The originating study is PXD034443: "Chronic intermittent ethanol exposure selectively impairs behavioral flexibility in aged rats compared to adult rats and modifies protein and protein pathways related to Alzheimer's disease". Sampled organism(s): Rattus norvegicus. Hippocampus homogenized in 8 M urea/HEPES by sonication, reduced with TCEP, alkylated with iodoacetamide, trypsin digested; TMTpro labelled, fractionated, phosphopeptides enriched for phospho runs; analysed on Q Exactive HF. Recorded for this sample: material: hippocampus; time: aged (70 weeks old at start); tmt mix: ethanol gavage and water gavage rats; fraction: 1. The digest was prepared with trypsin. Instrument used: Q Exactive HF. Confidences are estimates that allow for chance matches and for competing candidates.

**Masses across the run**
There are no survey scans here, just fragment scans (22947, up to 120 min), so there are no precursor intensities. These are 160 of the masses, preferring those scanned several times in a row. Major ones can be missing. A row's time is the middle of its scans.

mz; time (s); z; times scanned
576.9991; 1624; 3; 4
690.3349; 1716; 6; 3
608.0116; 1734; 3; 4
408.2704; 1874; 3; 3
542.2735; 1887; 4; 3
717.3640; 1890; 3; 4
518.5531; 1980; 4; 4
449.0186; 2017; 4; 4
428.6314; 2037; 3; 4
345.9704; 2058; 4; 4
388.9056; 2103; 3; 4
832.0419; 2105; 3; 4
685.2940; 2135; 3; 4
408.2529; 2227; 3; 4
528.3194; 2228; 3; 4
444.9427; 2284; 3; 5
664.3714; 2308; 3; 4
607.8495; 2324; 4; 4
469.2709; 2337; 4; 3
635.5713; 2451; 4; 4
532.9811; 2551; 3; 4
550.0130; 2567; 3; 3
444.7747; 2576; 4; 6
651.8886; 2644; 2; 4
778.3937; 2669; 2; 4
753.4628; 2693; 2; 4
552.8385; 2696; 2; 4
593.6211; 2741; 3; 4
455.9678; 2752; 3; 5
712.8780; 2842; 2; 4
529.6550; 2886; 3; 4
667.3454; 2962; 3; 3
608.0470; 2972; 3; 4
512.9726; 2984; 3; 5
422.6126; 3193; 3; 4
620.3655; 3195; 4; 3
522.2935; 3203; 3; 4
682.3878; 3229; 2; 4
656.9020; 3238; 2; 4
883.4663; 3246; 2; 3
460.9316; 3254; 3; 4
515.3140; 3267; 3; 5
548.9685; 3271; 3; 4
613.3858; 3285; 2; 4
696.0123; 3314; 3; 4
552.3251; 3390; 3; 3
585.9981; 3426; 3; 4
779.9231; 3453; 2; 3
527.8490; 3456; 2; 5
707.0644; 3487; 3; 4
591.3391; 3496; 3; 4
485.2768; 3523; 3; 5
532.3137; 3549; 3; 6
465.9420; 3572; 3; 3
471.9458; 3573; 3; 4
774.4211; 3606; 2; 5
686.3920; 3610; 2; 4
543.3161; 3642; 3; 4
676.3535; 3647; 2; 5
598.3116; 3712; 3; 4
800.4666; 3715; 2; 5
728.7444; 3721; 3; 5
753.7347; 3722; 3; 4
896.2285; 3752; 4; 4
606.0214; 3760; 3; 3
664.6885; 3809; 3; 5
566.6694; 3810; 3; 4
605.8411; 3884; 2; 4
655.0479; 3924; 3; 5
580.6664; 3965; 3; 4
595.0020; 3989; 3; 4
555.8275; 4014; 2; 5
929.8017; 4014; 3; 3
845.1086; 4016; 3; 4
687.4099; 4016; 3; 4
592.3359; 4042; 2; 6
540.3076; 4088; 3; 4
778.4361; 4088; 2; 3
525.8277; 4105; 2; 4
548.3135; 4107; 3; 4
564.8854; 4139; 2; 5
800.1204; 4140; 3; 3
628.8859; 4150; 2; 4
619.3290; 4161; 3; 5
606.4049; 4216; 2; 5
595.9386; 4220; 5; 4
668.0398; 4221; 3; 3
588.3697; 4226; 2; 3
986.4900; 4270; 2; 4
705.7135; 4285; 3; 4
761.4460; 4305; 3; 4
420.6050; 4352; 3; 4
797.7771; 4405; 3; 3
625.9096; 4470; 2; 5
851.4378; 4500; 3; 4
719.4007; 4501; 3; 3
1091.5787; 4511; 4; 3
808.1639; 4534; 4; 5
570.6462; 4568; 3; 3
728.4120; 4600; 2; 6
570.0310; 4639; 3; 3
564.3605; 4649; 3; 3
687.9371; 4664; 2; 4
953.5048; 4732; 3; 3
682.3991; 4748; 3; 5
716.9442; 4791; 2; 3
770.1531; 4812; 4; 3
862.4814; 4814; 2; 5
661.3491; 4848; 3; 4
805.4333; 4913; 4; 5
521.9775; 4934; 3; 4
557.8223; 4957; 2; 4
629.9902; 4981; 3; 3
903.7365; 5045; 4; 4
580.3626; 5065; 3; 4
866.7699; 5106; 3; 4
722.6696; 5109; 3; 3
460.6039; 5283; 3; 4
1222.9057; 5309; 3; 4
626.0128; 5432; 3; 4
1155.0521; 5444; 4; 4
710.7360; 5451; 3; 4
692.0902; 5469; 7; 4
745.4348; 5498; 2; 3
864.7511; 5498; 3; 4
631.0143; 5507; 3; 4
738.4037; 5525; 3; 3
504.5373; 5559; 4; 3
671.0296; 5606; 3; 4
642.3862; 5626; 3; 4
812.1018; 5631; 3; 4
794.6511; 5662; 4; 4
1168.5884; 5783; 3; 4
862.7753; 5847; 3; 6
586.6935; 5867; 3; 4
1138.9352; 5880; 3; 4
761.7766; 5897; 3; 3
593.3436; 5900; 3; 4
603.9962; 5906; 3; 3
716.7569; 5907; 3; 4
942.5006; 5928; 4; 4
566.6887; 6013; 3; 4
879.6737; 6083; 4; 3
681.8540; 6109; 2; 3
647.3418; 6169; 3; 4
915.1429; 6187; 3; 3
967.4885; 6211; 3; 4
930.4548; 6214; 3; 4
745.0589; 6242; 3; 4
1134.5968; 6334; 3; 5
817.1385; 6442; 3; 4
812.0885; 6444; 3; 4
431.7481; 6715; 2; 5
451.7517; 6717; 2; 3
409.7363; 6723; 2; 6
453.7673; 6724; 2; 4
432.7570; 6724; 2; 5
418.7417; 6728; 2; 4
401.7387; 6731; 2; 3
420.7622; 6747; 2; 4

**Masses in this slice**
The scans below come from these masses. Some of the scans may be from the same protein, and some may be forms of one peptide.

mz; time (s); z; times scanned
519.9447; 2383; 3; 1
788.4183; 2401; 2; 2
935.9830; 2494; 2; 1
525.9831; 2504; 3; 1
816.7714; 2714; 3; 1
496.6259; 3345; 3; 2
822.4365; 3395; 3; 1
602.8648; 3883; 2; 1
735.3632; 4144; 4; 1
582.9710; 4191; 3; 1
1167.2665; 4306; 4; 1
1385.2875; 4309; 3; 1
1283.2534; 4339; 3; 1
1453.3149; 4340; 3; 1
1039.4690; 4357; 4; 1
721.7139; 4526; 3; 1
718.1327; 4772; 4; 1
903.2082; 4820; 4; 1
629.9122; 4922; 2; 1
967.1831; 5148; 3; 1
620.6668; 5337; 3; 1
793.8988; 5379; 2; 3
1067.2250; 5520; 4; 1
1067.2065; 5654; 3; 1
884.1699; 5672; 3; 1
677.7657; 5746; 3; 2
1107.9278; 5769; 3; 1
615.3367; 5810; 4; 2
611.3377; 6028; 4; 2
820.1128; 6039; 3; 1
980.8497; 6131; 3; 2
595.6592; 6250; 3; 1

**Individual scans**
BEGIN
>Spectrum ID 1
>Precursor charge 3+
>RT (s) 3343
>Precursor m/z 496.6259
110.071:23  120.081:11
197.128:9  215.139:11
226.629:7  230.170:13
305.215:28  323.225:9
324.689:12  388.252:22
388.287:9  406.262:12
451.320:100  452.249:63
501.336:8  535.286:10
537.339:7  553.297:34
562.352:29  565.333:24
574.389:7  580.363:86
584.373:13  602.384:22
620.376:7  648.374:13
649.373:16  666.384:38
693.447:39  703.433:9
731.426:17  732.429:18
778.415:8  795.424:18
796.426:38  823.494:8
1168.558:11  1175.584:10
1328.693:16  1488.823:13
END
Fragment annotation: 305.215 (intact tag), 406.262 (b1), 451.320 (y1), 535.286 (b2-H2O), 553.297 (b2), 562.352 (y2-H2O), 580.363 (y2), 602.384 (b3-CH4SO), 648.374 (b3-H2O), 666.384 (b3), 693.447 (y3), 731.426 (b4-CH4SO), 795.424 (b4)
Top candidate: (+304.21)-TM(+15.99)LELEK(+304.21)
Estimated probability: 99%
Protein: Secernin-1 (Scrn1, Q6AY84)

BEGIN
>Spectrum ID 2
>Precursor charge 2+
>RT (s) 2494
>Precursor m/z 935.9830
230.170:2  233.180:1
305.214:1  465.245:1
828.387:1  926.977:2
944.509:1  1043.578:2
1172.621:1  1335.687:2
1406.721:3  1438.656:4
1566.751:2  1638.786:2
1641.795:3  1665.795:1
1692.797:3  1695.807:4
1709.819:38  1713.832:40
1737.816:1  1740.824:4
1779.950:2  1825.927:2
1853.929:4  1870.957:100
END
Fragment annotation: none made
Top candidate: no confident match

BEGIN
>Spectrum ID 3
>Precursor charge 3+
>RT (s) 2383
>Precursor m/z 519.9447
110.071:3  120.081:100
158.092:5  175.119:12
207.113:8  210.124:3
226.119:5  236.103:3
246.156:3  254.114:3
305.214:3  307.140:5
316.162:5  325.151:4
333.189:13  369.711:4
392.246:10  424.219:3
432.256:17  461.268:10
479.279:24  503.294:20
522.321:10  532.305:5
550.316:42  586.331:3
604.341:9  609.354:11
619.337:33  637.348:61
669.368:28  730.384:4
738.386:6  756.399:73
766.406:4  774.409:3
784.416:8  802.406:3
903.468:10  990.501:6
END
Fragment annotation: 120.081 (immonium F), 158.092 (y1-NH3), 175.119 (y1), 246.156 (y2), 305.214 (intact tag), 316.162 (y3-NH3), 333.189 (y3), 392.246 (b1), 432.256 (y4), 461.268 (b2-H2O), 479.279 (b2), 503.294 (y5), 522.321 (a3), 532.305 (b3-H2O), 550.316 (b3), 586.331 (y6-H2O), 604.341 (y6), 609.354 (a4), 619.337 (b4-H2O), 637.348 (b4), 669.368 (y7-H2O), 756.399 (y8-H2O), 766.406 (b5-H2O), 774.409 (y8), 784.416 (b5), 903.468 (y9-H2O), 990.501 (y10-H2O)
Top candidate: (+304.21)-SSASFST(-18.01)TAVSAR
Estimated probability: 70%
Alternative assignments: (+304.21)-SSASFS(-18.01)TTAVSAR [15%]; (+304.21)-SSASFSTT(-18.01)AVSAR [5%]
Protein: Syntaxin-binding protein 1 (Stxbp1, P61765)

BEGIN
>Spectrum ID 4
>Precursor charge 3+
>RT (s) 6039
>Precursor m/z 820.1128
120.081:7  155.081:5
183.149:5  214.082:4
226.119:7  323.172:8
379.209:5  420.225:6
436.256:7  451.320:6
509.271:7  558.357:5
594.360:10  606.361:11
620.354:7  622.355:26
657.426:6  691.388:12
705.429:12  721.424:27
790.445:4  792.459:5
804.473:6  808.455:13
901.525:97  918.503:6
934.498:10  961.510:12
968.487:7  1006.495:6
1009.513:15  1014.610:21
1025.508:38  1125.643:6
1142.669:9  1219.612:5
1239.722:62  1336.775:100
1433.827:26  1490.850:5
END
Fragment annotation: 120.081 (immonium F), 155.081 (internal-GP), 226.119 (internal-PQ), 323.172 (internal-PPQ), 379.209 (y3), 420.225 (internal-PPPQ), 436.256 (internal-PPQL), 509.271 (b2), 558.357 (b3-CH4SO), 594.360 (a3), 620.354 (y5), 622.355 (b3), 657.426 (b4-CH4SO), 691.388 (y6), 721.424 (b4), 790.445 (b5-H2O), 804.473 (y7), 808.455 (b5), 901.525 (y8), 961.510 (b7-CH4SO), 968.487 (b6), 1014.610 (y9), 1025.508 (b7), 1125.643 (y10-NH3), 1142.669 (y10), 1219.612 (b9), 1239.722 (y11), 1336.775 (y12), 1433.827 (y13), 1490.850 (y14)
Top candidate: (+304.21)-M(+15.99)GLVSC(+57.02)GPPPQLPLAQIFGR
Estimated probability: 99%
Protein: Brevican core protein (Bcan, P55068)

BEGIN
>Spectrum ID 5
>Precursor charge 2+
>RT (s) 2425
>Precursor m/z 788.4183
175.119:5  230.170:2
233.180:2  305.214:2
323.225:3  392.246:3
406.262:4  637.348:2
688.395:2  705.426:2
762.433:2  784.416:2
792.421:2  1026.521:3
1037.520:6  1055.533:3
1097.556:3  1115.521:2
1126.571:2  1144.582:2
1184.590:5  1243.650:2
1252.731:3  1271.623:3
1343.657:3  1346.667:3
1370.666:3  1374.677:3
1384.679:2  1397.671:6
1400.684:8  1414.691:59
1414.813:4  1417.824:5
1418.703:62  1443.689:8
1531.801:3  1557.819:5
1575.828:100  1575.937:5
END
Fragment annotation: 175.119 (y1), 305.214 (intact tag), 392.246 (b1), 637.348 (b4), 784.416 (b5), 792.421 (y8), 1026.521 (y10), 1055.533 (b8-H2O), 1097.556 (y11), 1126.571 (b9-H2O), 1144.582 (b9), 1184.590 (y12), 1243.650 (b10), 1575.828 (p)
Top candidate: (+304.21)-SSASFSTTAVSAR
Estimated probability: 90%
Protein: Syntaxin-binding protein 1 (Stxbp1, P61765)

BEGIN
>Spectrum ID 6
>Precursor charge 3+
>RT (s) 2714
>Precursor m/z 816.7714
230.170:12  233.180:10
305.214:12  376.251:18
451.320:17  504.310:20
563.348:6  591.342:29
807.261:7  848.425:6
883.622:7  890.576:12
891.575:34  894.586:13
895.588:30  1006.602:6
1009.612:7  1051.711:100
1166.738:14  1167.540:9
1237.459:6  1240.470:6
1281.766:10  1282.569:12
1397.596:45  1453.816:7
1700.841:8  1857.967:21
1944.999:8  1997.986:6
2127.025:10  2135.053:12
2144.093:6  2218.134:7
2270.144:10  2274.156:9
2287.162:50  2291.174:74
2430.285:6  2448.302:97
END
Fragment annotation: 305.214 (intact tag), 376.251 (b1), 451.320 (y1), 504.310 (b2), 563.348 (a3), 591.342 (b3), 848.425 (b5), 883.622 (y2), 1051.711 (y4), 1166.738 (y5), 1167.540 (b8), 1281.766 (y6), 1282.569 (b9), 1397.596 (b10), 1453.816 (y8), 1857.967 (y11), 1944.999 (y12), 1997.986 (b13), 2448.302 (p)
Top candidate: (+304.21)-AQSPC(+57.02)FGDDDPAK(+304.21)K(+304.21)
Estimated probability: 99%
Protein: Secernin-1 (Scrn1, Q6AY84)

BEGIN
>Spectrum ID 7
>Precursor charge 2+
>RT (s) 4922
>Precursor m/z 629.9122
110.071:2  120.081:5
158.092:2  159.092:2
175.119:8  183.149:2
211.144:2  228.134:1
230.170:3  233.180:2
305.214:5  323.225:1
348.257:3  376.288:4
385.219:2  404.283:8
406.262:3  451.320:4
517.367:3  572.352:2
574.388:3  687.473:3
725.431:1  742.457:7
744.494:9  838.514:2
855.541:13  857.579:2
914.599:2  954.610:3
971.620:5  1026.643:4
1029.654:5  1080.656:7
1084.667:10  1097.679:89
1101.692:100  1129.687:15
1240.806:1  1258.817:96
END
Fragment annotation: 158.092 (y1-NH3), 175.119 (y1), 305.214 (intact tag), 376.288 (a1), 385.219 (y4-NH3), 404.283 (b1), 517.367 (b2), 572.352 (y6), 574.388 (b3), 687.473 (b4), 725.431 (y8-NH3), 742.457 (y8), 744.494 (b5), 838.514 (y9-NH3), 855.541 (y9), 857.579 (b6), 914.599 (b7), 971.620 (b8), 1258.817 (p)
Top candidate: (+304.21)-VLGLGLGGLR
Estimated probability: 99%
Protein: Tudor-interacting repair regulator protein (Nudt16l1, A0A8I6A320)

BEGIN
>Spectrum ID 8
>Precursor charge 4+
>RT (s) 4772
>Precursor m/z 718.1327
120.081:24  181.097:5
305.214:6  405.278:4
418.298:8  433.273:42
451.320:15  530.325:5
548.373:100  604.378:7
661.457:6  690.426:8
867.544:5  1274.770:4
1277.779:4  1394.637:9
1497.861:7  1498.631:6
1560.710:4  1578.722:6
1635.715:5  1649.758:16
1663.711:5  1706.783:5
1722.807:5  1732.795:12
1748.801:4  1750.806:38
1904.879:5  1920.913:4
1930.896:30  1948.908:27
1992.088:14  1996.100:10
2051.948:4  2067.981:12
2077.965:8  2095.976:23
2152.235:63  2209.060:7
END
Fragment annotation: 120.081 (immonium F), 305.214 (intact tag), 405.278 (a1), 433.273 (b1), 451.320 (y1), 530.325 (b2), 548.373 (y2), 661.457 (y3), 1274.770 (y9-NH3), 1394.637 (b10), 1560.710 (b12-H2O), 1578.722 (b12), 1649.758 (b13), 1722.807 (a14), 1732.795 (b14-H2O), 1750.806 (b14), 1920.913 (a16), 1930.896 (b16-H2O), 1948.908 (b16), 2067.981 (a17), 2077.965 (b17-H2O), 2095.976 (b17), 2209.060 (b18)
Top candidate: (+304.21)-QPPPDSSEETPSATPTFIIPK(+304.21), carrying a sodium ion in place of a proton (+21.982 Da) at an undetermined site
Estimated probability: 90%
Protein: Serine/threonine-protein phosphatase 2A activator (Ptpa, F7FF51)

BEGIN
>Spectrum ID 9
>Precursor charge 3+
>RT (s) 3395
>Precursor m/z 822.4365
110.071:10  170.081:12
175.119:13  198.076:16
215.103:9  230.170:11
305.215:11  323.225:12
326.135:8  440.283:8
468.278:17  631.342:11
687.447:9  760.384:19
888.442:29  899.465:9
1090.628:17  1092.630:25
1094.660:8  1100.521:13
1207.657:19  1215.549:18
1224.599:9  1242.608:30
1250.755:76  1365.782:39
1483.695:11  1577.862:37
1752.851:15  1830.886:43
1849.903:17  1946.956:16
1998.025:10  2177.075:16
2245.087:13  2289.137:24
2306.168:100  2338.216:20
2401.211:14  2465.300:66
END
Fragment annotation: 175.119 (y1), 305.215 (intact tag), 440.283 (a1), 468.278 (b1), 631.342 (b2), 687.447 (y3-NH3), 760.384 (b3), 888.442 (b4), 1094.660 (y6), 1100.521 (b6), 1215.549 (b7), 1250.755 (y8), 1365.782 (y9), 1577.862 (y11), 1998.025 (y14), 2465.300 (p)
Top candidate: (+304.21)-YYEQPDN(+0.98)GVLNYPK(+304.21)R
Estimated probability: 99%
Protein: Sodium/potassium-transporting ATPase subunit beta-2 (Atp1b2, P13638)

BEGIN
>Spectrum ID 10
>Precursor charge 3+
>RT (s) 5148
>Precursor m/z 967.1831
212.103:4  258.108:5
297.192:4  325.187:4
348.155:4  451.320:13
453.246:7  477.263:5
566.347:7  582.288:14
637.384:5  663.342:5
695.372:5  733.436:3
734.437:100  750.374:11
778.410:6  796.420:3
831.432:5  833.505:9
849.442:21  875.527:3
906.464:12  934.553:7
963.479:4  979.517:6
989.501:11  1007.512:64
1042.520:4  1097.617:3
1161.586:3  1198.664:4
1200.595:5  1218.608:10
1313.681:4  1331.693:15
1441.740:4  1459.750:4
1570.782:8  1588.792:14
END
Fragment annotation: 212.103 (internal-PGG), 258.108 (internal-QE), 325.187 (internal-PGGI), 451.320 (y1), 453.246 (internal-PGGIQ), 477.263 (b2), 566.347 (y2), 582.288 (internal-PGGIQE), 637.384 (y3), 663.342 (b3), 734.437 (y4), 750.374 (b4), 831.432 (b5-H2O), 833.505 (y5), 849.442 (b5), 906.464 (b6), 934.553 (y6), 979.517 (a7), 989.501 (b7-H2O), 1007.512 (b7), 1097.617 (y7), 1161.586 (b9), 1198.664 (y8), 1200.595 (b10-H2O), 1218.608 (b10), 1313.681 (b11-H2O), 1331.693 (b11), 1441.740 (b12-H2O), 1459.750 (b12), 1570.782 (b13-H2O), 1588.792 (b13)
Top candidate: (+304.21)-GDWSVGTPGGIQEITYTVPADK(+304.21)
Estimated probability: 99%
Protein: Far upstream element binding protein 3 (Fubp3, G3V829)

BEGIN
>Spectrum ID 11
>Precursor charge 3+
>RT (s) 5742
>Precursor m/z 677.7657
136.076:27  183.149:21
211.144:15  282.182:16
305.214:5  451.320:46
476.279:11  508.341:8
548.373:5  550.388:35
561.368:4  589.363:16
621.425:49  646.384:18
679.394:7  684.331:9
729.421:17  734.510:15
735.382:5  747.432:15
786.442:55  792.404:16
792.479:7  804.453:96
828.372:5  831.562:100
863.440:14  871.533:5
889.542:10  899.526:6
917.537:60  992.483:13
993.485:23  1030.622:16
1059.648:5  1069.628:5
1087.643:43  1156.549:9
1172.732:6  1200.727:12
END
Fragment annotation: 183.149 (internal-LP-CO), 211.144 (internal-LP), 282.182 (internal-PLA), 305.214 (intact tag), 451.320 (y1), 476.279 (b2), 550.388 (y2), 561.368 (a3), 589.363 (b3), 621.425 (y3), 646.384 (b4), 729.421 (b5-H2O), 734.510 (y4), 747.432 (b5), 786.442 (b6-H2O), 804.453 (b6), 831.562 (y5), 889.542 (a7), 899.526 (b7-H2O), 917.537 (b7), 1030.622 (b8), 1059.648 (a9), 1069.628 (b9-H2O), 1087.643 (b9), 1172.732 (a10), 1200.727 (b10)
Top candidate: (+304.21)-GNIGTGLLGLPLAVK(+304.21)
Estimated probability: 99%
Protein: Proton-coupled amino acid transporter 1 (Slc36a1, Q924A5)

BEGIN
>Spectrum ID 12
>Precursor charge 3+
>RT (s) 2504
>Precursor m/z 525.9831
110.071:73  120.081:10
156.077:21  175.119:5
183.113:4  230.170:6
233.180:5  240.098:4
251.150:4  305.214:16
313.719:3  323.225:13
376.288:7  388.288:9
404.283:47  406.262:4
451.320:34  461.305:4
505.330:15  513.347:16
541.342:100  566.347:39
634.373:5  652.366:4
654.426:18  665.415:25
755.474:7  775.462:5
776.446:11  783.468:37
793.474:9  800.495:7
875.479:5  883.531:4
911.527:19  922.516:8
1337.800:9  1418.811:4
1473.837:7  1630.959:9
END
Fragment annotation: 110.071 (immonium H), 251.150 (internal-HL), 305.214 (intact tag), 376.288 (a1), 404.283 (b1), 451.320 (y1), 513.347 (a2), 541.342 (b2), 566.347 (y2), 654.426 (b3), 665.415 (y3), 755.474 (a4), 775.462 (y4-H2O), 776.446 (y4-NH3), 783.468 (b4), 793.474 (y4), 883.531 (a5), 911.527 (b5), 922.516 (y5)
Top candidate: (+304.21)-VHLEQVDK(+304.21)
Estimated probability: 99%
Protein: Unk zinc finger (Unk, D3ZV40)

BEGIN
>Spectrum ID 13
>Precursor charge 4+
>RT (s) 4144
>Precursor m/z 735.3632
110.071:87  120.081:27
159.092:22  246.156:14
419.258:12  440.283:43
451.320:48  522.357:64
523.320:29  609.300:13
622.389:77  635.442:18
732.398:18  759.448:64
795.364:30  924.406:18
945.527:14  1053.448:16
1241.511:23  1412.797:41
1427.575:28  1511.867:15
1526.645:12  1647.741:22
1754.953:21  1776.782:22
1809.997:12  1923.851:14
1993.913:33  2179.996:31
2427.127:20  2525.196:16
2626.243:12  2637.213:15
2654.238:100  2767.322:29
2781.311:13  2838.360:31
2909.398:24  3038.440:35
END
Fragment annotation: none made
Top candidate: not identified

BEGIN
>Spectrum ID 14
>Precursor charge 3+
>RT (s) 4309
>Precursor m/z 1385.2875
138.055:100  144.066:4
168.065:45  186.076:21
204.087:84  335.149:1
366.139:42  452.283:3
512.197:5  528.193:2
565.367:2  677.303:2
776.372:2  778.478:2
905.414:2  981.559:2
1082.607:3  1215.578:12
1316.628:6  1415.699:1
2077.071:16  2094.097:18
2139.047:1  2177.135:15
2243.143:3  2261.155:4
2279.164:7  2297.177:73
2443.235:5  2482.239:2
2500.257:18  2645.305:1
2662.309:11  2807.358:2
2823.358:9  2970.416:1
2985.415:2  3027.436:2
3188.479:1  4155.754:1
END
Fragment annotation: 138.055 (oxonium HexNAc fragment), 144.066 (oxonium HexNAc fragment), 168.065 (oxonium HexNAc-2H2O), 186.076 (oxonium HexNAc-H2O), 204.087 (oxonium HexNAc), 335.149 (y2), 366.139 (oxonium HexHexNAc), 452.283 (b1), 512.197 (oxonium HexHexNAcFuc), 528.193 (oxonium Hex2HexNAc), 565.367 (b2), 677.303 (y5), 776.372 (y6), 778.478 (b4), 905.414 (y7), 1215.578 (y10), 1316.628 (y11), 1415.699 (y12), 2094.097 (Y0), 2297.177 (Y1), 2443.235 (Y1+Fuc), 2500.257 (Y2), 2662.309 (Y3)
Top candidate: (+304.21)-FLNVTPNVEVNVEC(+57.02)R carrying about 2060 Da of N-glycan of unsettled composition
Estimated probability: 90%
Protein: Sodium/potassium-transporting ATPase subunit beta-2 (Atp1b2, P13638)

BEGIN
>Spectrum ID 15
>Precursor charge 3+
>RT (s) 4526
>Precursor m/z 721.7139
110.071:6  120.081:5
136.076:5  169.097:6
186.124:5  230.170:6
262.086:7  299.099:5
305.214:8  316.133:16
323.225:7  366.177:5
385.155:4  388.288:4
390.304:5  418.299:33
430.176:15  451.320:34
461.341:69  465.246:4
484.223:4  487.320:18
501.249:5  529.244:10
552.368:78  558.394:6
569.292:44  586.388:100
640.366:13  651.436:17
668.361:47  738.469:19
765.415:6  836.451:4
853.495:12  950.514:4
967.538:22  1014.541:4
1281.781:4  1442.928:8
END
Fragment annotation: 169.097 (internal-PA), 262.086 (internal-M(+15.99)N), 305.214 (intact tag), 316.133 (internal-PAM(+15.99)), 390.304 (a1), 418.299 (b1), 430.176 (internal-PAM(+15.99)N), 451.320 (y1), 529.244 (internal-PAM(+15.99)NV), 552.368 (y2), 569.292 (b2), 640.366 (a3), 651.436 (y3), 668.361 (b3), 738.469 (y4), 765.415 (b4), 836.451 (b5), 853.495 (y5), 950.514 (y6-NH3), 967.538 (y6)
Top candidate: (+304.21)-LC(+47.98)VPAM(+15.99)NVNDSVTK(+304.21)
Estimated probability: 90%
Protein: S-adenosylhomocysteine hydrolase-like protein 1 (Ahcyl1, B5DFN2)

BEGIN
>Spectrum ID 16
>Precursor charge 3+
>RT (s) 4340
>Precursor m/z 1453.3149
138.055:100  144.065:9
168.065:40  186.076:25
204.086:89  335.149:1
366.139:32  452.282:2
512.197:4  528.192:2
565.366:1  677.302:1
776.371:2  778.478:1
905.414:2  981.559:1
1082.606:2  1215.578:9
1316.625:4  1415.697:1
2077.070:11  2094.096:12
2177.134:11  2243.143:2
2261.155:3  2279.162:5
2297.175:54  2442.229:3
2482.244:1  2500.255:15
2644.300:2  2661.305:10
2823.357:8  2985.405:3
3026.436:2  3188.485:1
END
Fragment annotation: 138.055 (oxonium HexNAc fragment), 144.065 (oxonium HexNAc fragment), 168.065 (oxonium HexNAc-2H2O), 186.076 (oxonium HexNAc-H2O), 204.086 (oxonium HexNAc), 335.149 (y2), 366.139 (oxonium HexHexNAc), 452.282 (b1), 512.197 (oxonium HexHexNAcFuc), 528.192 (oxonium Hex2HexNAc), 565.366 (b2), 677.302 (y5), 776.371 (y6), 778.478 (b4), 905.414 (y7), 1215.578 (y10), 1316.625 (y11), 1415.697 (y12), 2094.096 (Y0), 2297.175 (Y1), 2500.255 (Y2)
Top candidate: (+304.21)-FLNVTPNVEVNVEC(+57.02)R, glycosylated (about 2264 Da of glycan, composition uncertain)
Estimated probability: 90%
Protein: Sodium/potassium-transporting ATPase subunit beta-2 (Atp1b2, P13638)

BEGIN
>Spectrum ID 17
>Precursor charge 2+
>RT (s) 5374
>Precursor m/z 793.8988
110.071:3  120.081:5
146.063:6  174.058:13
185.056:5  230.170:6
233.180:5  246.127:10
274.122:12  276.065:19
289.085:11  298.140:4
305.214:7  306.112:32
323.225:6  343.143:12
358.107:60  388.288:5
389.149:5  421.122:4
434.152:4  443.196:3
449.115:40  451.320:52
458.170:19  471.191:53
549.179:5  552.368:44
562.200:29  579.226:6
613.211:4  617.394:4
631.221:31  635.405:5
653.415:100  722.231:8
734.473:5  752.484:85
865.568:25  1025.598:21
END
Fragment annotation: 146.063 (a1), 174.058 (b1), 246.127 (internal-C(+57.02)L-CO), 274.122 (internal-C(+57.02)L), 276.065 (internal-DC(+57.02)), 289.085 (b2), 305.214 (intact tag), 389.149 (internal-DC(+57.02)L), 421.122 (a3), 434.152 (internal-C(+57.02)LC(+57.02)), 449.115 (b3), 451.320 (y1), 549.179 (internal-DC(+57.02)LC(+57.02)), 552.368 (y2), 562.200 (b4), 635.405 (y3-H2O), 653.415 (y3), 722.231 (b5), 734.473 (y4-H2O), 752.484 (y4), 865.568 (y5), 1025.598 (y6)
Top candidate: (+42.01)-MDC(+57.02)LC(+57.02)IVTTK(+304.21)
Estimated probability: 99%
Protein: Disks large homolog 4 (Dlg4, P31016)

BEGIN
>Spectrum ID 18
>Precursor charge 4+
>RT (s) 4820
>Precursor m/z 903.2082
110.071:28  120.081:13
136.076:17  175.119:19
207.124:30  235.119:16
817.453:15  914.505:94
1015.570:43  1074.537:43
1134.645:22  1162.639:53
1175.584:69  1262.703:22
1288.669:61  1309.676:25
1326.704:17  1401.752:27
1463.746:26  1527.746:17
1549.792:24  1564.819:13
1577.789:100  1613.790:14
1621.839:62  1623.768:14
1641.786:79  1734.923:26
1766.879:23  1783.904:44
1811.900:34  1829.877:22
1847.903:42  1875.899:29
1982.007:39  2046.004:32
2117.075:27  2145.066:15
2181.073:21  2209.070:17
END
Fragment annotation: 120.081 (immonium F), 136.076 (immonium Y), 175.119 (y1), 817.453 (y8), 914.505 (y9), 1074.537 (y10), 1175.584 (y11), 1288.669 (y12), 1401.752 (y13), 1564.819 (y14), 1621.839 (y15), 1734.923 (y16), 1847.903 (a14), 1875.899 (b14), 2046.004 (b16), 2117.075 (y19-NH3), 2181.073 (a17), 2209.070 (b17)
Top candidate: LIQERGWEFMWNERLGYILTC(+57.02)PSNLGTGLR
Estimated probability: 90%
Protein: Creatine kinase U-type, mitochondrial (Ckmt1, P25809) (or a close relative)

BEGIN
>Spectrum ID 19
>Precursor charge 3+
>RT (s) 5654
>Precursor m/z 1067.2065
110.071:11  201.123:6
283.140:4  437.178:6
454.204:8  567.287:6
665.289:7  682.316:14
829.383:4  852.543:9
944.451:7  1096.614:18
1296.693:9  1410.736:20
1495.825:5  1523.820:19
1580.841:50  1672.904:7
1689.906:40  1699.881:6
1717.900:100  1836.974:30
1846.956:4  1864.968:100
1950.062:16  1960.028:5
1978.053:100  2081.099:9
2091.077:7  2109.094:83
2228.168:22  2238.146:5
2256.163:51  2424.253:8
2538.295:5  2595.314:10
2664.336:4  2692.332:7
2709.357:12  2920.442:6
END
Fragment annotation: 110.071 (immonium H), 283.140 (internal-PAN), 454.204 (internal-PANGN), 567.287 (internal-PANGNI), 829.383 (y8-H2O), 852.543 (b2), 944.451 (y9), 1096.614 (b4), 1296.693 (b6), 1410.736 (b7), 1495.825 (a8), 1523.820 (b8), 1580.841 (b9), 1689.906 (a10), 1699.881 (b10-H2O), 1717.900 (b10), 1836.974 (a11), 1846.956 (b11-H2O), 1864.968 (b11), 1950.062 (a12), 1960.028 (b12-H2O), 1978.053 (b12), 2081.099 (a13), 2091.077 (b13-H2O), 2109.094 (b13), 2228.168 (a14), 2238.146 (b14-H2O), 2256.163 (b14), 2424.253 (b16), 2538.295 (b17), 2595.314 (b18), 2692.332 (b19-NH3), 2709.357 (b19), 2920.442 (b21-NH3)
Top candidate: (+304.21)-K(+304.21)DEDAENLGHFIMFPANGNIDLM
Estimated probability: 99%
Protein: Sodium/potassium-transporting ATPase subunit beta-2 (Atp1b2, P13638)

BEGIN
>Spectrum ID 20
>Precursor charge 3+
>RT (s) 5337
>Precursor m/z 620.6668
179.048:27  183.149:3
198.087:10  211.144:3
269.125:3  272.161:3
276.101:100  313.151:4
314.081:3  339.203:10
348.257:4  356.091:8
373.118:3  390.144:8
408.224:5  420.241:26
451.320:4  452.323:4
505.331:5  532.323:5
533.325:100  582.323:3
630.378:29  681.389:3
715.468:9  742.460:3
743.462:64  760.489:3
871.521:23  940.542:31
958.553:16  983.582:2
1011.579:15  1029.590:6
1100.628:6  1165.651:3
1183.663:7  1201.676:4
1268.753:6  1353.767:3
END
Fragment annotation: 179.048 (y1), 183.149 (internal-IP-CO), 211.144 (internal-IP), 272.161 (internal-TLG), 276.101 (y2), 339.203 (internal-PLQ), 373.118 (y3-NH3), 390.144 (y3), 420.241 (b1), 505.331 (a2), 533.325 (b2), 630.378 (b3), 715.468 (a4), 743.462 (b4), 871.521 (b5), 940.542 (b6-H2O), 958.553 (b6), 1011.579 (b7-H2O), 1029.590 (b7), 1100.628 (b8), 1183.663 (b9-H2O), 1201.676 (b9), 1353.767 (b11-H2O)
Top candidate: (+304.21)-DIPLQSAATLGVNPC(+57.02)
Estimated probability: 99%
Protein: Enoyl-[acyl-carrier-protein] reductase, mitochondrial (Mecr, Q9Z311)

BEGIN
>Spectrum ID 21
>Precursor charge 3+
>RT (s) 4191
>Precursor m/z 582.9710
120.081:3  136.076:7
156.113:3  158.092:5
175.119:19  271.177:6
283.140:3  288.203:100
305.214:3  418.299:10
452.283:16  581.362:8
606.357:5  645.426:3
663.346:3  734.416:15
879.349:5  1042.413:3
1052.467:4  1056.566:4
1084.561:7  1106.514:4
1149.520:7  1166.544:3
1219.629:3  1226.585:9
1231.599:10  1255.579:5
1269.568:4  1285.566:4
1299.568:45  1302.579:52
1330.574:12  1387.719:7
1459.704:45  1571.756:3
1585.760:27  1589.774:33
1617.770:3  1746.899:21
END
Fragment annotation: 136.076 (immonium Y), 158.092 (y1-NH3), 175.119 (y1), 271.177 (y2-NH3), 288.203 (y2), 305.214 (intact tag), 418.299 (b1), 581.362 (b2), 663.346 (y5), 1052.467 (y9-NH3), 1056.566 (a7), 1084.561 (b7), 1149.520 (y10-NH3), 1166.544 (y10), 1459.704 (b10), 1746.899 (p)
Top candidate: (+304.21)-LYPPSAEYPDLR + a sodium ion in place of a proton (+21.982 Da) (site open)
Estimated probability: 40%
Protein: Creatine kinase U-type, mitochondrial (Ckmt1, P25809), if the peptide is right

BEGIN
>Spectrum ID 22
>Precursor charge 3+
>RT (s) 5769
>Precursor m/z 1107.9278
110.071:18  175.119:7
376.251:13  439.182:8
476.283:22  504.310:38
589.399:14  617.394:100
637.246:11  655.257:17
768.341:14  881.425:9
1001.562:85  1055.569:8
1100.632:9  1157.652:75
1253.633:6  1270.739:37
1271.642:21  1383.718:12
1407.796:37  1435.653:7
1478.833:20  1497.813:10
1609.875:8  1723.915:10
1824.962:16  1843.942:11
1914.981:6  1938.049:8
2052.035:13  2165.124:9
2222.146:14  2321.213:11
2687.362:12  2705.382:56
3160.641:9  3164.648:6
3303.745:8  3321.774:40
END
Fragment annotation: 110.071 (immonium H), 175.119 (y1), 376.251 (b1), 439.182 (internal-PPED), 476.283 (y4), 504.310 (b2), 589.399 (a3), 617.394 (b3), 655.257 (internal-PPEDSE), 1001.562 (y9), 1055.569 (b7), 1100.632 (y10), 1157.652 (y11), 1253.633 (b9-H2O), 1270.739 (y12), 1271.642 (b9), 1407.796 (y13), 1478.833 (y14), 1497.813 (b11), 1609.875 (y15), 1723.915 (y16), 1824.962 (y17), 1843.942 (b14), 1914.981 (b15), 1938.049 (y18), 2052.035 (b16), 2165.124 (b17), 2222.146 (b18), 2321.213 (b19), 2687.362 (y25-H2O), 2705.382 (y25), 3321.774 (p)
Top candidate: (+304.21)-AQIPPEDSEIITNMAHLGVPIVTDSTLR
Estimated probability: 99%
Protein: Syntaxin-binding protein 1 (Stxbp1, P61765)

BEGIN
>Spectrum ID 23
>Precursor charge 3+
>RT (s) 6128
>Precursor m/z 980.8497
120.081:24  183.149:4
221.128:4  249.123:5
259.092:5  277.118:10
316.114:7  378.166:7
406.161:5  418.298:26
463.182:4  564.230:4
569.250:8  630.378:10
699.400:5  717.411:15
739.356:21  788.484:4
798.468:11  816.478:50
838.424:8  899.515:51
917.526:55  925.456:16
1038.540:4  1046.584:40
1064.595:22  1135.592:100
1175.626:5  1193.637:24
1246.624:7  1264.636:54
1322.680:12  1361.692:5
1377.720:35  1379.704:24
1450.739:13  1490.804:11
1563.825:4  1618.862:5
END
Fragment annotation: 120.081 (immonium F), 221.128 (internal-TF-CO), 249.123 (internal-TF), 259.092 (internal-EE), 277.118 (internal-FE), 316.114 (internal-EEG), 378.166 (internal-TFE), 406.161 (internal-FEE), 418.298 (b1), 463.182 (internal-FEEG), 569.250 (y4), 630.378 (b3), 699.400 (b4-H2O), 717.411 (b4), 739.356 (y6), 788.484 (a5), 798.468 (b5-H2O), 816.478 (b5), 838.424 (y7), 899.515 (b6-H2O), 917.526 (b6), 925.456 (y8), 1038.540 (y9), 1046.584 (b7-H2O), 1064.595 (b7), 1135.592 (y10), 1175.626 (b8-H2O), 1193.637 (b8), 1246.624 (y11-H2O), 1264.636 (y11), 1322.680 (b9), 1361.692 (b10-H2O), 1377.720 (y12), 1379.704 (b10), 1450.739 (b11), 1490.804 (y13), 1563.825 (b12), 1618.862 (y15)
Top candidate: (+304.21)-LPDSVTFEEGALIEPLSVGIYAC(+57.02)R
Estimated probability: 99%
Protein: Sorbitol dehydrogenase (Sord, P27867)

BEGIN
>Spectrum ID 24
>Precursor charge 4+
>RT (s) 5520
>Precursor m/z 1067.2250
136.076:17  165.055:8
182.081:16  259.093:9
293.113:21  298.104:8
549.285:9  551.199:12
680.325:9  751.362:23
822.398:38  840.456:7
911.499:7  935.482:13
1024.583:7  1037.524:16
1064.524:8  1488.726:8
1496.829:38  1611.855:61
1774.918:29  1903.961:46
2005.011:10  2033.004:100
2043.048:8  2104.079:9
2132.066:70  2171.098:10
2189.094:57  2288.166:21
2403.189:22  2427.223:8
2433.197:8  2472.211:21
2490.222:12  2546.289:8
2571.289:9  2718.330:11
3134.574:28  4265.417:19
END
Fragment annotation: none made
Top candidate: no confident match

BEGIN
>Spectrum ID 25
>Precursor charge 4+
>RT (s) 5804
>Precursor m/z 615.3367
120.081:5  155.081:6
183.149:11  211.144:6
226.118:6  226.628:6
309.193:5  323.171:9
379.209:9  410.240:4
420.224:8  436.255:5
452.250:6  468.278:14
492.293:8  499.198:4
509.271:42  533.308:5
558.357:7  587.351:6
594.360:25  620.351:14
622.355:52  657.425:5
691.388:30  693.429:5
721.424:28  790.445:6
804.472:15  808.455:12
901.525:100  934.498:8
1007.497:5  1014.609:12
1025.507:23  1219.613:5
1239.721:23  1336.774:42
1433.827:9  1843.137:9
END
The same neutral mass as scan 4, in a different charge state, but 4 min earlier. Shared peaks include that scan's y5, y6, y7, y8, y9, y11, y12 and y13.
Fragment annotation: 120.081 (immonium F), 155.081 (internal-GP), 183.149 (internal-LP-CO), 211.144 (internal-LP), 226.118 (internal-PQ), 323.171 (internal-PPQ), 379.209 (y3), 410.240 (internal-PLAQ), 420.224 (internal-PPPQ), 436.255 (internal-PPQL), 452.250 (b1), 492.293 (y4), 509.271 (b2), 533.308 (internal-PPPQL), 558.357 (b3-CH4SO), 594.360 (a3), 620.351 (y5), 622.355 (b3), 657.425 (b4-CH4SO), 691.388 (y6), 693.429 (a4), 721.424 (b4), 790.445 (b5-H2O), 804.472 (y7), 808.455 (b5), 901.525 (y8), 1007.497 (b7-H2O), 1014.609 (y9), 1025.507 (b7), 1219.613 (b9), 1239.721 (y11), 1336.774 (y12), 1433.827 (y13)
Top candidate: (+304.21)-M(+15.99)GLVSC(+57.02)GPPPQLPLAQIFGR
Estimated probability: 99%
Protein: Brevican core protein (Bcan, P55068)

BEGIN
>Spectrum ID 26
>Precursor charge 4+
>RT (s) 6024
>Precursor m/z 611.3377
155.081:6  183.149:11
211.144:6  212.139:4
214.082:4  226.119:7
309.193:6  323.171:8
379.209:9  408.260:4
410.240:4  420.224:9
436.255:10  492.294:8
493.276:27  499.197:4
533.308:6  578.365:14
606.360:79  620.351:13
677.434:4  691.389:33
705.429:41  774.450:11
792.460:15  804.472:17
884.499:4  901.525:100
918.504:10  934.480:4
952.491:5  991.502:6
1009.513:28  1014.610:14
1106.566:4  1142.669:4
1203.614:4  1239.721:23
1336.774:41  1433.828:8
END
Relative to scan 4, the neutral mass is about 15.99 Da lighter. Recurring here: that scan's y6, y7, y8, y9, y10, y11, y12 and y13. Shifted by that mass: that scan's b2 to 493.276, b3 to 606.360, b4 to 705.429, b5 to 792.460, b6 to 952.491.
Fragment annotation: 155.081 (internal-GP), 183.149 (internal-LP-CO), 211.144 (internal-LP), 226.119 (internal-PQ), 323.171 (internal-PPQ), 379.209 (y3), 408.260 (a1), 410.240 (internal-PLAQ), 420.224 (internal-PPPQ), 436.255 (b1), 492.294 (y4), 493.276 (b2), 533.308 (internal-PPPQL), 578.365 (a3), 606.360 (b3), 620.351 (y5), 677.434 (a4), 691.389 (y6), 705.429 (b4), 774.450 (b5-H2O), 792.460 (b5), 804.472 (y7), 884.499 (y8-NH3), 901.525 (y8), 934.480 (b6-H2O), 952.491 (b6), 991.502 (b7-H2O), 1009.513 (b7), 1014.610 (y9), 1106.566 (b8), 1142.669 (y10), 1203.614 (b9), 1239.721 (y11), 1336.774 (y12), 1433.828 (y13)
Top candidate: (+304.21)-MGLVSC(+57.02)GPPPQLPLAQIFGR
Estimated probability: 99%
Protein: Brevican core protein (Bcan, P55068)

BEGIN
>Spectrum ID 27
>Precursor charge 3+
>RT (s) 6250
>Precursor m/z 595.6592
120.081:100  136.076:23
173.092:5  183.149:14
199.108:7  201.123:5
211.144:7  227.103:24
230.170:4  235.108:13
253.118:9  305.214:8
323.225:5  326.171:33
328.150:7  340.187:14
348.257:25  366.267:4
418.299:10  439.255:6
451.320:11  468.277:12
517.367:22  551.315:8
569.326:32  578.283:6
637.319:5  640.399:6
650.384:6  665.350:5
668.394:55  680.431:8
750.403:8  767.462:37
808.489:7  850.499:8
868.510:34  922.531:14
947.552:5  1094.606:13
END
Fragment annotation: 120.081 (immonium F), 136.076 (immonium Y), 183.149 (internal-LP-CO), 199.108 (internal-TP), 201.123 (internal-TV), 211.144 (internal-LP), 227.103 (internal-PE), 235.108 (y2-H2O), 253.118 (y2), 305.214 (intact tag), 326.171 (internal-PID), 328.150 (internal-TPE), 340.187 (internal-PEL), 439.255 (internal-LPID), 468.277 (b1), 551.315 (b2-H2O), 569.326 (b2), 578.283 (y5), 640.399 (a3), 650.384 (b3-H2O), 665.350 (internal-PELPID), 668.394 (b3), 767.462 (b4), 850.499 (b5-H2O), 868.510 (b5), 947.552 (b6-H2O), 1094.606 (b7)
Top candidate: (+304.21)-YTVVTPELPIDFS
Estimated probability: 99%
Protein: Transmembrane protein 135 (Tmem135, Q5U4F4)

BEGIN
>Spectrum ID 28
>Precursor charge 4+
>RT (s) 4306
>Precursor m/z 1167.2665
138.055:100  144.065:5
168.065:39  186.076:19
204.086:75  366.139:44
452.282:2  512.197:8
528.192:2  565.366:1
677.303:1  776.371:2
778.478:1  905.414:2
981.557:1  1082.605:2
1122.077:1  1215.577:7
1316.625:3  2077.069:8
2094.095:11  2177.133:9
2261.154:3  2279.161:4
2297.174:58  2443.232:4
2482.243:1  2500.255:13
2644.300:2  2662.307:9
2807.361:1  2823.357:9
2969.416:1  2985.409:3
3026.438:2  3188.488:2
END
Fragment annotation: 138.055 (oxonium HexNAc fragment), 144.065 (oxonium HexNAc fragment), 168.065 (oxonium HexNAc-2H2O), 186.076 (oxonium HexNAc-H2O), 204.086 (oxonium HexNAc), 366.139 (oxonium HexHexNAc), 452.282 (b1), 512.197 (oxonium HexHexNAcFuc), 528.192 (oxonium Hex2HexNAc), 565.366 (b2), 677.303 (y5), 776.371 (y6), 778.478 (b4), 905.414 (y7), 1215.577 (y10), 1316.625 (y11), 2094.095 (Y0), 2297.174 (Y1), 2443.232 (Y1+Fuc), 2500.255 (Y2), 2662.307 (Y3)
Top candidate: (+304.21)-FLNVTPNVEVNVEC(+57.02)R, glycosylated (about 2571 Da of glycan, composition uncertain), taking the precursor as the M+1 isotope peak
Estimated probability: 90%
Protein: Sodium/potassium-transporting ATPase subunit beta-2 (Atp1b2, P13638)

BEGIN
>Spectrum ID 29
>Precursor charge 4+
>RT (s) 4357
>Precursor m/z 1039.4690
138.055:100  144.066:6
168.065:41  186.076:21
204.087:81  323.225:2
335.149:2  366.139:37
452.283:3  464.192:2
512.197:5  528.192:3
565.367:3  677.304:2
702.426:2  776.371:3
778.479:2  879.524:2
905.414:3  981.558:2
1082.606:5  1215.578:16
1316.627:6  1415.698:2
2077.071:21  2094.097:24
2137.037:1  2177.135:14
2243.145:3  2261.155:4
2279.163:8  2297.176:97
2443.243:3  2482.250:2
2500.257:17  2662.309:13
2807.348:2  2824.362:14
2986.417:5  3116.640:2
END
Fragment annotation: 138.055 (oxonium HexNAc fragment), 144.066 (oxonium HexNAc fragment), 168.065 (oxonium HexNAc-2H2O), 186.076 (oxonium HexNAc-H2O), 204.087 (oxonium HexNAc), 335.149 (y2), 366.139 (oxonium HexHexNAc), 452.283 (b1), 464.192 (y3), 512.197 (oxonium HexHexNAcFuc), 528.192 (oxonium Hex2HexNAc), 565.367 (b2), 677.304 (y5), 776.371 (y6), 778.479 (b4), 879.524 (b5), 905.414 (y7), 1215.578 (y10), 1316.627 (y11), 1415.698 (y12), 2094.097 (Y0), 2297.176 (Y1), 2443.243 (Y1+Fuc), 2500.257 (Y2), 2662.309 (Y3), 2824.362 (Y4), 2986.417 (Y5)
Top candidate: (+304.21)-FLNVTPNVEVNVEC(+57.02)R carrying about 2061 Da of N-glycan of unsettled composition
Estimated probability: 90%
Protein: Sodium/potassium-transporting ATPase subunit beta-2 (Atp1b2, P13638)

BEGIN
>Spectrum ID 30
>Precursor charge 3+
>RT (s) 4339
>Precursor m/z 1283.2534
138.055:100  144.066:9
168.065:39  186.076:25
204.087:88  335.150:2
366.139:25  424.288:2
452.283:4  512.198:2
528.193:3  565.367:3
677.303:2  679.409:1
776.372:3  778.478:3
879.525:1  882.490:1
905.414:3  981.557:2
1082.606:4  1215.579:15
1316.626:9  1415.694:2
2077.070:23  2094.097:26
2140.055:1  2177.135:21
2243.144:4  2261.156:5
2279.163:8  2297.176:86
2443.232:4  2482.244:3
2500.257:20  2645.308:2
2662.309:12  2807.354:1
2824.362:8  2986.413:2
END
Fragment annotation: 138.055 (oxonium HexNAc fragment), 144.066 (oxonium HexNAc fragment), 168.065 (oxonium HexNAc-2H2O), 186.076 (oxonium HexNAc-H2O), 204.087 (oxonium HexNAc), 335.150 (y2), 366.139 (oxonium HexHexNAc), 424.288 (a1), 452.283 (b1), 512.198 (oxonium HexHexNAcFuc), 528.193 (oxonium Hex2HexNAc), 565.367 (b2), 677.303 (y5), 679.409 (b3), 776.372 (y6), 778.478 (b4), 879.525 (b5), 905.414 (y7), 1215.579 (y10), 1316.626 (y11), 1415.694 (y12), 2094.097 (Y0), 2297.176 (Y1), 2443.232 (Y1+Fuc), 2500.257 (Y2), 2662.309 (Y3), 2824.362 (Y4), 2986.413 (Y5)
Top candidate: (+304.21)-FLNVTPNVEVNVEC(+57.02)R with an N-glycan of about 1753 Da, composition not settled, taking the precursor as the M+1 isotope peak
Estimated probability: 90%
Protein: Sodium/potassium-transporting ATPase subunit beta-2 (Atp1b2, P13638)

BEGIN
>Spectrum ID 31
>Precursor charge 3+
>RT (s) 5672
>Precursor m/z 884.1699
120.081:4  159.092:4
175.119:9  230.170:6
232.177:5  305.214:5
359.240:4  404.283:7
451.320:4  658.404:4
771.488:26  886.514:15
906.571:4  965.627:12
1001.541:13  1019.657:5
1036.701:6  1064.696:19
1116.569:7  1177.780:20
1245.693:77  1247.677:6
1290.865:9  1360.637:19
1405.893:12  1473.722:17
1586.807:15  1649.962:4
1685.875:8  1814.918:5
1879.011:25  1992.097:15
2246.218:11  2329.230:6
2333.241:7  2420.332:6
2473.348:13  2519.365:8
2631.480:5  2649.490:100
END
Fragment annotation: 159.092 (immonium W), 175.119 (y1), 305.214 (intact tag), 359.240 (y3), 404.283 (b1), 658.404 (y5), 771.488 (y6), 886.514 (y7), 965.627 (b3), 1001.541 (y8), 1036.701 (a4), 1064.696 (b4), 1116.569 (y9), 1177.780 (b5), 1290.865 (b6), 1360.637 (y11), 1405.893 (b7), 1473.722 (y12), 1586.807 (y13), 1649.962 (b9), 1685.875 (y14), 1814.918 (y15)
Top candidate: (+304.21)-VK(+304.21)EVLLDEDDDLWIALR
Estimated probability: 99%
Protein: Syntaxin-binding protein 1 (Stxbp1, P61765)

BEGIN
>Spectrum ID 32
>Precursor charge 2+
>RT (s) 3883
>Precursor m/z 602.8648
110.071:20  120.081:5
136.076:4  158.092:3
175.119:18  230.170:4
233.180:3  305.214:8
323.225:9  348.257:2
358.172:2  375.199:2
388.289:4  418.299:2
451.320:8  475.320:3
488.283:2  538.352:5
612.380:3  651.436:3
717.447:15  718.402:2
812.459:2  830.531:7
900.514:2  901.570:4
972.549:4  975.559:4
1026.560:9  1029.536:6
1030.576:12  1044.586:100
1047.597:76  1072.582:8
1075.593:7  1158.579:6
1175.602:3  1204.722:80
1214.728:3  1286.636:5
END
Fragment annotation: 158.092 (y1-NH3), 175.119 (y1), 305.214 (intact tag), 358.172 (y3-NH3), 375.199 (y3), 475.320 (b2), 488.283 (y4), 717.447 (b4), 830.531 (b5), 901.570 (b6), 1204.722 (p)
Top candidate: (+304.21)-GLEILAER
Estimated probability: 90%
Protein: Negative regulator of ubiquitin-like proteins 1 (Nub1, A0ABK0LZ87)

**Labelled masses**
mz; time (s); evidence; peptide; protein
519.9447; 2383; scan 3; (+304.21)-SSASFST(-18.01)TAVSAR (site uncertain); Stxbp1
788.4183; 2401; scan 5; (+304.21)-SSASFSTTAVSAR; Stxbp1
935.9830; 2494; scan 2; not assigned; -
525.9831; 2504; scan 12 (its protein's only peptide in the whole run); (+304.21)-VHLEQVDK(+304.21); Unk (rests on one peptide)
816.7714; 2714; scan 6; (+304.21)-AQSPC(+57.02)FGDDDPAK(+304.21)K(+304.21); Scrn1
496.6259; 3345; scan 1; (+304.21)-TM(+15.99)LELEK(+304.21); Scrn1
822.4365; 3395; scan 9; (+304.21)-YYEQPDN(+0.98)GVLNYPK(+304.21)R; Atp1b2
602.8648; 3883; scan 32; (+304.21)-GLEILAER; Nub1
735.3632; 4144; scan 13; not assigned; -
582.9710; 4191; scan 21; (+304.21)-LYPPSAEYPDLR plus a sodium ion in place of a proton (+21.982 Da), site not determined (only a guess); Ckmt1, if the peptide is right
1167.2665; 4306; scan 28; (+304.21)-FLNVTPNVEVNVEC(+57.02)R, glycosylated (about 2571 Da of glycan, composition uncertain), taking the precursor as the M+1 isotope peak; Atp1b2
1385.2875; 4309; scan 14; (+304.21)-FLNVTPNVEVNVEC(+57.02)R with an N-glycan of about 2060 Da, composition not settled; Atp1b2
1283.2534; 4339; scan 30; (+304.21)-FLNVTPNVEVNVEC(+57.02)R plus an N-glycan near 1753 Da; its composition is open, taking the precursor as the M+1 isotope peak; Atp1b2
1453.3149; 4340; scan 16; (+304.21)-FLNVTPNVEVNVEC(+57.02)R carrying about 2264 Da of N-glycan of unsettled composition; Atp1b2
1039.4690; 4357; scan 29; (+304.21)-FLNVTPNVEVNVEC(+57.02)R with an N-glycan of about 2061 Da, composition not settled; Atp1b2
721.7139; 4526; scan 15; (+304.21)-LC(+47.98)VPAM(+15.99)NVNDSVTK(+304.21); Ahcyl1
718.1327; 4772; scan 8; (+304.21)-QPPPDSSEETPSATPTFIIPK(+304.21) plus a sodium ion in place of a proton (+21.982 Da), site not determined; Ptpa
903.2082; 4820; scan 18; LIQERGWEFMWNERLGYILTC(+57.02)PSNLGTGLR; Ckmt1 (or a close relative)
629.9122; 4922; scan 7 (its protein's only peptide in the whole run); (+304.21)-VLGLGLGGLR; Nudt16l1 (rests on one peptide)
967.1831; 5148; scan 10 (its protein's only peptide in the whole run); (+304.21)-GDWSVGTPGGIQEITYTVPADK(+304.21); Fubp3 (rests on one peptide)
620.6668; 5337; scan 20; (+304.21)-DIPLQSAATLGVNPC(+57.02); Mecr
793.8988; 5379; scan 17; (+42.01)-MDC(+57.02)LC(+57.02)IVTTK(+304.21); Dlg4
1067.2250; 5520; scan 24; not assigned; -
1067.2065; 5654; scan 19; (+304.21)-K(+304.21)DEDAENLGHFIMFPANGNIDLM; Atp1b2
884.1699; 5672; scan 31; (+304.21)-VK(+304.21)EVLLDEDDDLWIALR; Stxbp1
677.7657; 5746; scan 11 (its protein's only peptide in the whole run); (+304.21)-GNIGTGLLGLPLAVK(+304.21); Slc36a1 (rests on one peptide)
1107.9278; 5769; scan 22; (+304.21)-AQIPPEDSEIITNMAHLGVPIVTDSTLR; Stxbp1
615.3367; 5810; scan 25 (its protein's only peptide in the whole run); (+304.21)-M(+15.99)GLVSC(+57.02)GPPPQLPLAQIFGR; Bcan (rests on one peptide)
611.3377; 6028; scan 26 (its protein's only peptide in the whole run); (+304.21)-MGLVSC(+57.02)GPPPQLPLAQIFGR; Bcan (rests on one peptide)
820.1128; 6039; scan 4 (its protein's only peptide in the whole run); (+304.21)-M(+15.99)GLVSC(+57.02)GPPPQLPLAQIFGR; Bcan (rests on one peptide)
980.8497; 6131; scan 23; (+304.21)-LPDSVTFEEGALIEPLSVGIYAC(+57.02)R; Sord
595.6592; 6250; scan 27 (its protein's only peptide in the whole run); (+304.21)-YTVVTPELPIDFS; Tmem135 (rests on one peptide)

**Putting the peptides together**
- Scans 1 and 6: 2 peptides of Secernin-1 (Scrn1, Q6AY84). These scans cover residues 320-333 and 371-377 of its 414 residues.
- Scans 3, 5, 22 and 31: 3 peptides of Syntaxin-binding protein 1 (Stxbp1, P61765). These scans cover residues 276-292, 430-457 and 506-518 of its 594 residues.
- Scans 9, 14, 16, 19, 28, 29 and 30: 3 peptides of Sodium/potassium-transporting ATPase subunit beta-2 (Atp1b2, P13638). These scans cover residues 134-148, 204-226 and 248-262 of its 290 residues.